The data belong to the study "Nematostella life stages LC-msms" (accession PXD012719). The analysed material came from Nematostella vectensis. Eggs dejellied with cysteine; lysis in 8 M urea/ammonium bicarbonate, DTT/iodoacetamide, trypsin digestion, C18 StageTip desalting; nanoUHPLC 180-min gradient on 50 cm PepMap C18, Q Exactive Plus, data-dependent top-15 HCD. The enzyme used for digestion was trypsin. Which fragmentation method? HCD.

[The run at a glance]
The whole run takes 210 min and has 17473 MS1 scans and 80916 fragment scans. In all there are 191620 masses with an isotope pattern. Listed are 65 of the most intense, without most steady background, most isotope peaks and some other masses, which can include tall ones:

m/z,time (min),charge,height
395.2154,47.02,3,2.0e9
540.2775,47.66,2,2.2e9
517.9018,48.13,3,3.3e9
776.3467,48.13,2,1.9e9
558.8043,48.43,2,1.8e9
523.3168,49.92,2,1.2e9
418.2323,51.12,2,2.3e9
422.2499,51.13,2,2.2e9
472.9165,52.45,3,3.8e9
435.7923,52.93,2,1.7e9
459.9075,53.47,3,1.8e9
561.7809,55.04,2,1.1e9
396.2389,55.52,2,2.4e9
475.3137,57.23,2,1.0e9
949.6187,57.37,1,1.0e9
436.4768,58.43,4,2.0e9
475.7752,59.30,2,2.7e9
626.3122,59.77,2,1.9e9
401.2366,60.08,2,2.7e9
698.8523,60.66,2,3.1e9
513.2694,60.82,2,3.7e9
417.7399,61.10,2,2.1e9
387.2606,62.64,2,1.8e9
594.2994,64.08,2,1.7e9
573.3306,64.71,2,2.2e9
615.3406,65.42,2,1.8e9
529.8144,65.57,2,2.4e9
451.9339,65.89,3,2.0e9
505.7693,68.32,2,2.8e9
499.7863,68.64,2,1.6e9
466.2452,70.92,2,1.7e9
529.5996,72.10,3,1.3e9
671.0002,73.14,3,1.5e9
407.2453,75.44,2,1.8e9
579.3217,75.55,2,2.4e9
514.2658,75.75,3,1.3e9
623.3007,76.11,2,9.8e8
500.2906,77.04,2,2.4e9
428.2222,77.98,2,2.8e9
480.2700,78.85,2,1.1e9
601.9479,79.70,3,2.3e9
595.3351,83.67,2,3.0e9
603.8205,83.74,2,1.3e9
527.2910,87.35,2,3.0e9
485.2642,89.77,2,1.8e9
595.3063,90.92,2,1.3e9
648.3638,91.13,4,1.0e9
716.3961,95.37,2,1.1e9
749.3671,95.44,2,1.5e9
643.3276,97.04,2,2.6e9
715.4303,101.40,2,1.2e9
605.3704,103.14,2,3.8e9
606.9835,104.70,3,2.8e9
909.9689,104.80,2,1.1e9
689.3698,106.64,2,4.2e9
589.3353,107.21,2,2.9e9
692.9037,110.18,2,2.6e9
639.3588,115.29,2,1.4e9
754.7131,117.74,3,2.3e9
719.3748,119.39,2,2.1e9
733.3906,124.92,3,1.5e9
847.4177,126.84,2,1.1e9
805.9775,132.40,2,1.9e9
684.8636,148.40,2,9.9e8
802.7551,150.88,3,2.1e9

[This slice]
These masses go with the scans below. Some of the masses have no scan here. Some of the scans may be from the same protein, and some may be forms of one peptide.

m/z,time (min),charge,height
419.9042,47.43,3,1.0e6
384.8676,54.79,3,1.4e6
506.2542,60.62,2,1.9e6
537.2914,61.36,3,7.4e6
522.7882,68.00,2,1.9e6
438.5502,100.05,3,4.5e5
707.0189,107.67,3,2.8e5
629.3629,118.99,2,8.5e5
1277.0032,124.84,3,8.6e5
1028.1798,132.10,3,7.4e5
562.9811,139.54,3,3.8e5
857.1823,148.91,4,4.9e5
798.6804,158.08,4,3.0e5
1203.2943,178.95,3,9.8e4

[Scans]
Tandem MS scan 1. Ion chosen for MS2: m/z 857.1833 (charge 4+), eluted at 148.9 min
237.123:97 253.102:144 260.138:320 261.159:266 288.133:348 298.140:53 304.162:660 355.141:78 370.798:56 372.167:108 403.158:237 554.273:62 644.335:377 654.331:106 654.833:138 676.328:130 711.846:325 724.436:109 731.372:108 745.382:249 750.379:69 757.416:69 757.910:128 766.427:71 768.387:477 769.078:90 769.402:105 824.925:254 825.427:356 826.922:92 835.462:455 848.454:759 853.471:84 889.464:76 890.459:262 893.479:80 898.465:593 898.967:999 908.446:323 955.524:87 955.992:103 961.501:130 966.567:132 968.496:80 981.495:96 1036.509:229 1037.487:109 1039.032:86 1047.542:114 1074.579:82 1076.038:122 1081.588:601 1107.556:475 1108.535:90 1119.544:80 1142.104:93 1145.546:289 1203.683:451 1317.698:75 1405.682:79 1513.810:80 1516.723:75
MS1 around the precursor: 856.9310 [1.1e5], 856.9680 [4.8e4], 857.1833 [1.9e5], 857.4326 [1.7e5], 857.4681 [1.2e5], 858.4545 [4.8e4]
Candidate peptides:
- LLTALNEC(+57.02)TEWGQIFILDSLAQYTPKDER selected as M+1 (prob. 0.98)
From: AP complex subunit beta (NEMVEDRAFT_v1g190491, A7SJK8)
Marked peaks: y2 304.162 | int. WGQ 372.167 | y9++ 554.273 | y5 644.335 | y11++ 654.331 | y11++ isotope 654.833 | y12++ 711.846 | y6 745.382 | y13++ 768.387 | y14++ 824.925 | y14++ isotope 825.427 | y15-H2O++ 889.464 | y15++ 898.465 | y15++ isotope 898.967 | y7 908.446 | y8 1036.509 | y18-NH3++ 1039.032 | y18++ 1047.542 | b10 1145.546 | b13 1516.723

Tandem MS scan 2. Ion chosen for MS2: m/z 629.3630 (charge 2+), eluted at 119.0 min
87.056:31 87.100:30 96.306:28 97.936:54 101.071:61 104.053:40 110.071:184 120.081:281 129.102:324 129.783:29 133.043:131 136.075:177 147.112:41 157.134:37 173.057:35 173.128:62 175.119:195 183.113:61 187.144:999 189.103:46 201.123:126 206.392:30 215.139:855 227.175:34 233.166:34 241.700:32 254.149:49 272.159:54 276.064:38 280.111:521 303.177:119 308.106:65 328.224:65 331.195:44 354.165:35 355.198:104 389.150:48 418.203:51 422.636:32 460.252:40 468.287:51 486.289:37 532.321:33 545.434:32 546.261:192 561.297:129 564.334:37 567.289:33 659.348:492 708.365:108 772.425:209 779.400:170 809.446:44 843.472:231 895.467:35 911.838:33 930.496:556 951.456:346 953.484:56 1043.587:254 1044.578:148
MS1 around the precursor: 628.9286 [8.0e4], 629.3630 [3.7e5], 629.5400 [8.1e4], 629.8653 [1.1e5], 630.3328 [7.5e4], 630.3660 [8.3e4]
Candidate peptides:
- TLLSAILQDAGR (prob. 0.99)
From: Cell division control protein 6 homolog (NEMVEDRAFT_v1g80906, A7RGA8)
Marked peaks: Imm-Q 101.071 | int. LS-CO 173.128 | y1 175.119 | int. LS-H2O 183.113 | a2 187.144 | int. LS 201.123 | b2 215.139 | int. LL 227.175 | int. LSA-H2O 254.149 | int. LSA 272.159 | y3 303.177 | b3 328.224 | y4 418.203 | b5-H2O 468.287 | b5 486.289 | y5 546.261 | y6 659.348 | y7 772.425 | y8 843.472 | y9 930.496 | y10 1043.587

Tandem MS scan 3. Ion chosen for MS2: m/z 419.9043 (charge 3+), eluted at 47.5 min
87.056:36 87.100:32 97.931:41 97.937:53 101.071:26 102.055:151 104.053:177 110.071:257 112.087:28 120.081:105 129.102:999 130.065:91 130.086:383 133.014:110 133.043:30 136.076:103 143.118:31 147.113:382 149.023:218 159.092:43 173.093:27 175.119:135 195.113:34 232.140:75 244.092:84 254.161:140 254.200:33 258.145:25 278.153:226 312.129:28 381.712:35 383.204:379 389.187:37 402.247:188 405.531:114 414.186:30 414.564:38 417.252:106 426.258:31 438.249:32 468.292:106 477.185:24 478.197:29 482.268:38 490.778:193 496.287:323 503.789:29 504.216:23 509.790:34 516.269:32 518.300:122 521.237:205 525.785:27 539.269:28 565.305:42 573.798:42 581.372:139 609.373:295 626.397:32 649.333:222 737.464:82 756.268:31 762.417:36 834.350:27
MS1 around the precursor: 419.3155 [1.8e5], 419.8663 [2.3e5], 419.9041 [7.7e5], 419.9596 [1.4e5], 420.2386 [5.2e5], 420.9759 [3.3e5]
Candidate peptides:
- RPEILKNEMK (prob. 0.99)
From: AP complex subunit beta (NEMVEDRAFT_v1g190491, A7SJK8)
Marked peaks: Imm-N 87.056 | Imm-E 102.055 | Imm-M 104.053 | Imm-R-NH3 112.087 | y1-H2O 129.102 | y1-NH3 130.086 | y1 147.113 | int. NE 244.092 | b2 254.161 | y2 278.153 | y6++ 381.712 | b3 383.204 | y3-H2O 389.187 | b7-H2O++ 417.252 | b7++ 426.258 | y7++ 438.249 | a4 468.292 | b8-NH3++ 482.268 | b8++ 490.778 | b4 496.287 | y4-NH3 504.216 | y4 521.237 | a5 581.372 | b5 609.373 | y5 649.333 | b6 737.464 | y6 762.417

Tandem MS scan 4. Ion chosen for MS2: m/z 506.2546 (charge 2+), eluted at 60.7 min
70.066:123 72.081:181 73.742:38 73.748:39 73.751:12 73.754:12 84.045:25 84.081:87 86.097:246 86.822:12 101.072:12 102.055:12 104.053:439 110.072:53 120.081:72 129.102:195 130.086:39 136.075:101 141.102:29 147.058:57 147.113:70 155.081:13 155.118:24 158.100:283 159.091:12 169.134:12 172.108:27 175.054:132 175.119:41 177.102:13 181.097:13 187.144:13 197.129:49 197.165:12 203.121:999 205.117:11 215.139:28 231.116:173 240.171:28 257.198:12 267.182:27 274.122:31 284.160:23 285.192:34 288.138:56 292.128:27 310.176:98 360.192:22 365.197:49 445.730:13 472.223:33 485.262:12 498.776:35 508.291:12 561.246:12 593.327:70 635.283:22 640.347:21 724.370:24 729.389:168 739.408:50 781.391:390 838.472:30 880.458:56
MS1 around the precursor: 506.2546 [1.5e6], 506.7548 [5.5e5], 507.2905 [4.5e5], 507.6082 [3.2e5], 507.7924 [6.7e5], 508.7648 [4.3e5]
Candidate peptides:
- MVGMSPVYK (prob. 0.99)
From: V-type proton ATPase subunit C (NEMVEDRAFT_v1g160000, A7RL79)
Marked peaks: Imm-P 70.066 | Imm-V 72.081 | Imm-K-NH3 84.081 | Imm-M 104.053 | y1-H2O 129.102 | y1-NH3 130.086 | Imm-Y 136.075 | y1 147.113 | int. PV-CO 169.134 | int. PV 197.129 | a2 203.121 | b2 231.116 | int. SPV 284.160 | b3 288.138 | y2 310.176 | int. PVY 360.192 | y5 593.327 | y6 724.370 | y7 781.391 | y8 880.458

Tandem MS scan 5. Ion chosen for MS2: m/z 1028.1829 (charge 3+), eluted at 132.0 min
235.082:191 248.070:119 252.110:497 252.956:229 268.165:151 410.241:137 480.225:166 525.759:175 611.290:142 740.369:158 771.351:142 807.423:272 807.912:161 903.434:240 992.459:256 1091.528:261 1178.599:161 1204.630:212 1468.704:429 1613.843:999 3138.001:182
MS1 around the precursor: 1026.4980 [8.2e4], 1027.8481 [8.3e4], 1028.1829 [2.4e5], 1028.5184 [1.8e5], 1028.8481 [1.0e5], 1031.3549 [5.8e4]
Candidate peptides:
- NHLDIFYFSTMVPVNVLVSNAGNMDRK selected as M+1 (prob. 0.90)
From: AP complex subunit beta (NEMVEDRAFT_v1g190491, A7SJK8)
Marked peaks: b2-NH3 235.082 | b2 252.110 | int. VPVN 410.241 | b4 480.225 | b8++ 525.759 | b10-NH3++ 611.290 | b6 740.369 | y15++ 807.423 | b7 903.434 | y9 992.459 | y10 1091.528 | y11 1204.630 | b12 1468.704 | y15 1613.843

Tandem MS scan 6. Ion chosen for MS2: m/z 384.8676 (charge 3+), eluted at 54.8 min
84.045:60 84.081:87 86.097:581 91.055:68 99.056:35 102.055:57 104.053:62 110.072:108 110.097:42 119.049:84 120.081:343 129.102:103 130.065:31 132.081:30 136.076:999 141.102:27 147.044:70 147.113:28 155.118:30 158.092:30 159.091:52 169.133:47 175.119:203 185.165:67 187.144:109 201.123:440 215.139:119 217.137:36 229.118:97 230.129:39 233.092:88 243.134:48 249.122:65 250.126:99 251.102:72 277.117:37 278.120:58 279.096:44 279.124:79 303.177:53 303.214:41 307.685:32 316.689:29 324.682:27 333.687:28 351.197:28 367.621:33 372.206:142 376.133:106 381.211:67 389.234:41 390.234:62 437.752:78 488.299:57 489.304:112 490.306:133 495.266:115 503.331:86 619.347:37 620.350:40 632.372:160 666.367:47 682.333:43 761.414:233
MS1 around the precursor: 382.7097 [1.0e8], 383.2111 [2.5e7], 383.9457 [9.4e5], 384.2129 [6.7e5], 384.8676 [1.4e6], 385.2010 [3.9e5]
Candidate peptides:
- YDIEESIKR (prob. 0.99)
From: Annexin (NEMVEDRAFT_v1g134949, A7SW86)
Marked peaks: Imm-E-H2O 84.045 | Imm-K-NH3 84.081 | Imm-L/I 86.097 | Imm-E 102.055 | Imm-Y 136.076 | y1-NH3 158.092 | y1 175.119 | int. SI 201.123 | int. IE-CO 215.139 | int. DI 229.118 | int. IE 243.134 | a2 251.102 | b2 279.096 | y2 303.214 | y5-H2O++ 307.685 | y5++ 316.689 | y6-H2O++ 372.206 | y6++ 381.211 | y7++ 437.752 | y8++ 495.266 | y4 503.331 | y5 632.372 | y6 761.414

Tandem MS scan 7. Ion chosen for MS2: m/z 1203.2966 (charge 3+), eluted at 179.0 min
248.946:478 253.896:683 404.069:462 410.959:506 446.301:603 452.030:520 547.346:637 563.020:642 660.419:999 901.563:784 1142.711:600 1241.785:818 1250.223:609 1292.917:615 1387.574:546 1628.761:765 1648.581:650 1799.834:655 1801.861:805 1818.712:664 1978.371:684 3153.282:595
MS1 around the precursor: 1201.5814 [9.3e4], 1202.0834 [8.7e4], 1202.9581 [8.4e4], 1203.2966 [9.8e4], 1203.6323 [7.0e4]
Candidate peptides:
- IDNAAELLESFLEGFQDENTQVQLQLLTSIVK selected as M+2 (prob. 0.55)
- something unlisted (prob. 0.45)
From: AP complex subunit beta (NEMVEDRAFT_v1g190491, A7SJK8), if the peptide is right
Marked peaks: y4 446.301 | y5 547.346 | y6 660.419 | y8 901.563 | y10 1142.711 | y11 1241.785

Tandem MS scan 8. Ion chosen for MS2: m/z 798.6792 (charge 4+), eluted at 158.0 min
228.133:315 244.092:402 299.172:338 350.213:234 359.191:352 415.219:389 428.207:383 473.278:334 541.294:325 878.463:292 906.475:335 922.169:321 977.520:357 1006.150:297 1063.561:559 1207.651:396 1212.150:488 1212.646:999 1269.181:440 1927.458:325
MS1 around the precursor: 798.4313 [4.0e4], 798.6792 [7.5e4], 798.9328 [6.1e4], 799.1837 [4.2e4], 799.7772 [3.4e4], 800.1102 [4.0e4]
Candidate peptides:
- LANELNIAQVLAELKEYATEVDVDFVRK selected as M+1 (prob. 0.60)
- LANELNIAQ(+0.98)VLAELKEYATEVDVDFVRK (prob. 0.10)
- something unlisted (prob. 0.30)
Deamidation and a 13C precursor both add about 1 Da.
From: AP complex subunit beta (NEMVEDRAFT_v1g190491, A7SJK8), if the peptide is right
Marked peaks (top candidate): b3 299.172 | b4 428.207 | b5 541.294 | y7 878.463 | y15++ 906.475 | y8 977.520 | y10 1207.651 | y21++ 1212.150 | y21++ isotope 1212.646

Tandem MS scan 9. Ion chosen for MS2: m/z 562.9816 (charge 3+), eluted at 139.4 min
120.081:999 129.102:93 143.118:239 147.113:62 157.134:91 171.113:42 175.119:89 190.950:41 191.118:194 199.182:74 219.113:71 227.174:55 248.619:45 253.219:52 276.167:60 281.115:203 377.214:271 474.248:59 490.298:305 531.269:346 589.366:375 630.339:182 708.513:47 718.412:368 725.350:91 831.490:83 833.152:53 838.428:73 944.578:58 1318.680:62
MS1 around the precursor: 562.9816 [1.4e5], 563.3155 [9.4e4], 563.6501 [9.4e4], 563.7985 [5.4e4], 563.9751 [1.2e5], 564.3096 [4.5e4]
Candidate peptides:
- GLGTDEAVLIEVLTTR (prob. 0.99)
From: Annexin (NEMVEDRAFT_v1g134949, A7SW86)
Marked peaks: a2 143.118 | b2 171.113 | y1 175.119 | int. LI-CO 199.182 | int. LI 227.174 | y2 276.167 | y3 377.214 | y4 490.298 | y5 589.366 | y6 718.412 | b8-H2O 725.350 | y7 831.490 | b9-H2O 838.428 | y8 944.578

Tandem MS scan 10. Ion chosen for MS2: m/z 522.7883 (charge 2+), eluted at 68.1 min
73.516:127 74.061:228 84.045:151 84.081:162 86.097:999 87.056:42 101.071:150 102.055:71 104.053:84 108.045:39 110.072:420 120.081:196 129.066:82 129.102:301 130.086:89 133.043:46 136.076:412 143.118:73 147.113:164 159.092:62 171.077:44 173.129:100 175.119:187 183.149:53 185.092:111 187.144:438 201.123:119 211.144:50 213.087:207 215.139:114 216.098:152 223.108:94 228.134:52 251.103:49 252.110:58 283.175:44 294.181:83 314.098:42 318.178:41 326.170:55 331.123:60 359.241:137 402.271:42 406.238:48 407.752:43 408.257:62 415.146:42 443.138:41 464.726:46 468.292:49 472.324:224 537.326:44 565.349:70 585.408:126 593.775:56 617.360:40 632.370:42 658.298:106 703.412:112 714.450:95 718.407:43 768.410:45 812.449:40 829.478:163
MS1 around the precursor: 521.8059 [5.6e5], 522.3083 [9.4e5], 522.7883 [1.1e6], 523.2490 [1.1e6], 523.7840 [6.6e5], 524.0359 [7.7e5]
Candidate peptides:
- TNDEIIAIR (prob. 0.99)
From: Annexin (NEMVEDRAFT_v1g134949, A7SW86)
Marked peaks: a1 74.061 | Imm-E-H2O 84.045 | Imm-L/I 86.097 | Imm-N 87.056 | Imm-E 102.055 | y1 175.119 | b2 216.098 | b3-NH3 314.098 | b3 331.123 | y3 359.241 | y7-H2O++ 406.238 | b4-NH3 443.138 | y4 472.324 | y5 585.408 | y6 714.450 | y7-NH3 812.449 | y7 829.478

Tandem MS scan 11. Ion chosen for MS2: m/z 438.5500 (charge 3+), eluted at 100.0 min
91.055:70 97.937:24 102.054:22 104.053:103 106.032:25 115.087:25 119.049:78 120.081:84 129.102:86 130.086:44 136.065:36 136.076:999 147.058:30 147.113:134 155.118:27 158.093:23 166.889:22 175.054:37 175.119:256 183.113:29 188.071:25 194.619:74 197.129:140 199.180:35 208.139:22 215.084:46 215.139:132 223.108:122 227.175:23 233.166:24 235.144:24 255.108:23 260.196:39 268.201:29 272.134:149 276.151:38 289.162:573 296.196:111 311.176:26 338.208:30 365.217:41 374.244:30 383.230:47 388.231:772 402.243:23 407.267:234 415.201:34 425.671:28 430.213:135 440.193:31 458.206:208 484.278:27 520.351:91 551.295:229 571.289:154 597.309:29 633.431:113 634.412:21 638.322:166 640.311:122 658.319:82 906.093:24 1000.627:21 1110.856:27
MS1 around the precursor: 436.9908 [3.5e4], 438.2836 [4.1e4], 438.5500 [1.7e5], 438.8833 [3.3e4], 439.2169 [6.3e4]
Candidate peptides: unidentified

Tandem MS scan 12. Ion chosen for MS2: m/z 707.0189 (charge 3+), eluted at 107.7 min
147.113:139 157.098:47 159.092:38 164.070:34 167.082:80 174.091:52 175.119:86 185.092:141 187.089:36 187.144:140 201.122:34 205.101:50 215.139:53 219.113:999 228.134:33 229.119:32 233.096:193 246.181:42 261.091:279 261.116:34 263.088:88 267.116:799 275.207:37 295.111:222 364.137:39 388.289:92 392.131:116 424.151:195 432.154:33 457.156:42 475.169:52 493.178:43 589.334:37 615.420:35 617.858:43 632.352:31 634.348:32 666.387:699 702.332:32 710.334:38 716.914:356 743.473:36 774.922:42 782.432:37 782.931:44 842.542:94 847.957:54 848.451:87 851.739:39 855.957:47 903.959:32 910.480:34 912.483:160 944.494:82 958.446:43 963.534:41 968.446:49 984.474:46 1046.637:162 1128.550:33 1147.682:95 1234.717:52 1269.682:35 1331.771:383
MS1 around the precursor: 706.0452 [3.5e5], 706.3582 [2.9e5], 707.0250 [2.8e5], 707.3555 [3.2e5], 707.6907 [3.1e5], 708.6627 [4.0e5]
Candidate peptides:
- YMEMMTPSTGFVQNILKK selected as M+1 (prob. 0.99)
From: AP complex subunit beta (NEMVEDRAFT_v1g190491, A7SJK8)
Marked peaks: y1 147.113 | int. PS-CO 157.098 | int. PS-H2O 167.082 | int. PS 185.092 | int. MT-CO 205.101 | int. VQ 228.134 | int. MT 233.096 | int. ME 261.091 | int. MM 263.088 | a2 267.116 | y2 275.207 | b2 295.111 | int. MMT 364.137 | y3 388.289 | int. MEM 392.131 | b3 424.151 | int. EMMT 493.178 | y5 615.420 | y11++ 617.858 | y12++ 666.387 | y13++ 716.914 | y6 743.473 | y14++ 782.432 | y14++ isotope 782.931 | y7 842.542 | y15++ 847.957 | y15++ isotope 848.451 | y16-NH3++ 903.959 | y16++ 912.483 | y9 1046.637 | y10 1147.682 | y11 1234.717 | y12 1331.771

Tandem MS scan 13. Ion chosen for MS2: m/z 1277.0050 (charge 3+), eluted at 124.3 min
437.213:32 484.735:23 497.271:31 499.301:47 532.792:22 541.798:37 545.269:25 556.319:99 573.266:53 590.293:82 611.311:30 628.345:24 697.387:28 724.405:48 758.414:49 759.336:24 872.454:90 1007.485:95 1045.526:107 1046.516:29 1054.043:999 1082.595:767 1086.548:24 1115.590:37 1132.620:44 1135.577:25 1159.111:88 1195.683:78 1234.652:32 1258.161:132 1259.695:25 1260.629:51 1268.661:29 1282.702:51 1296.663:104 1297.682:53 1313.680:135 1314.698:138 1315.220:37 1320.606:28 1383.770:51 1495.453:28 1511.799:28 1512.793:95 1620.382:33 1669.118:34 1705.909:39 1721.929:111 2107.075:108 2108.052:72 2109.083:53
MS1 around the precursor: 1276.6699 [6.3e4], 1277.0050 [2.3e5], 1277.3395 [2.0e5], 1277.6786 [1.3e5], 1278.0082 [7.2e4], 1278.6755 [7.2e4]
Candidate peptides:
- NSFGLAPASQLNLPTPLPPNQSAETSLPLNTTGPVQR selected as M+1 (prob. 0.90)
From: AP complex subunit beta (NEMVEDRAFT_v1g190491, A7SJK8)
Marked peaks: int. PPNQ 437.213 | int. PASQL 497.271 | y4 499.301 | y10-H2O++ 532.792 | y10++ 541.798 | y5 556.319 | b6-NH3 573.266 | b6 590.293 | int. PASQLN 611.311 | y7 758.414 | y8 872.454 | y20-NH3++ 1045.526 | y20++ 1054.043 | y10 1082.595 | b11 1086.548 | y22++ 1159.111 | y11 1195.683 | y24++ 1258.161 | y12 1282.702 | b13-NH3 1296.663 | b13 1313.680 | y25++ 1314.698 | y13 1383.770 | b15 1511.799 | y14 1512.793 | b17 1721.929 | y20 2107.075

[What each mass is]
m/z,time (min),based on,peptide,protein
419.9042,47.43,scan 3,RPEILKNEMK,AP complex subunit beta (A7SJK8)
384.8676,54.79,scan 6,YDIEESIKR,Annexin (A7SW86)
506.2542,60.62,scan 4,MVGMSPVYK,V-type proton ATPase subunit C (A7RL79)
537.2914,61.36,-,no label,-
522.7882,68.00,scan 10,TNDEIIAIR,Annexin (A7SW86)
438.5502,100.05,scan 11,no label,-
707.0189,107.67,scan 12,YMEMMTPSTGFVQNILKK selected as M+1,AP complex subunit beta (A7SJK8)
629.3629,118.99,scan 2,TLLSAILQDAGR,Cell division control protein 6 homolog (A7RGA8)
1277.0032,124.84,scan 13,NSFGLAPASQLNLPTPLPPNQSAETSLPLNTTGPVQR selected as M+1,AP complex subunit beta (A7SJK8)
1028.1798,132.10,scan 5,NHLDIFYFSTMVPVNVLVSNAGNMDRK selected as M+1,AP complex subunit beta (A7SJK8)
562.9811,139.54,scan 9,GLGTDEAVLIEVLTTR,Annexin (A7SW86)
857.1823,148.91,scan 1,LLTALNEC(+57.02)TEWGQIFILDSLAQYTPKDER selected as M+1,AP complex subunit beta (A7SJK8)
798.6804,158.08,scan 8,LANELNIAQVLAELKEYATEVDVDFVRK selected as M+1 (uncertain),"AP complex subunit beta (A7SJK8), if the peptide is right"
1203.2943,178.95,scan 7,IDNAAELLESFLEGFQDENTQVQLQLLTSIVK selected as M+2 (uncertain),"AP complex subunit beta (A7SJK8), if the peptide is right"

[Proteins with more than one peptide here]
- Scans 1, 3, 5, 12 and 13: 5 peptides of AP complex subunit beta (NEMVEDRAFT_v1g190491, A7SJK8). These scans cover residues 208-236, 267-284, 314-323, 762-798 and 811-837 of its 882 residues. Scans 7 and 8 may belong here too.
- Scans 6, 9 and 10: 3 peptides of Annexin (NEMVEDRAFT_v1g134949, A7SW86). These scans cover residues 112-136 and 229-237 of its 331 residues.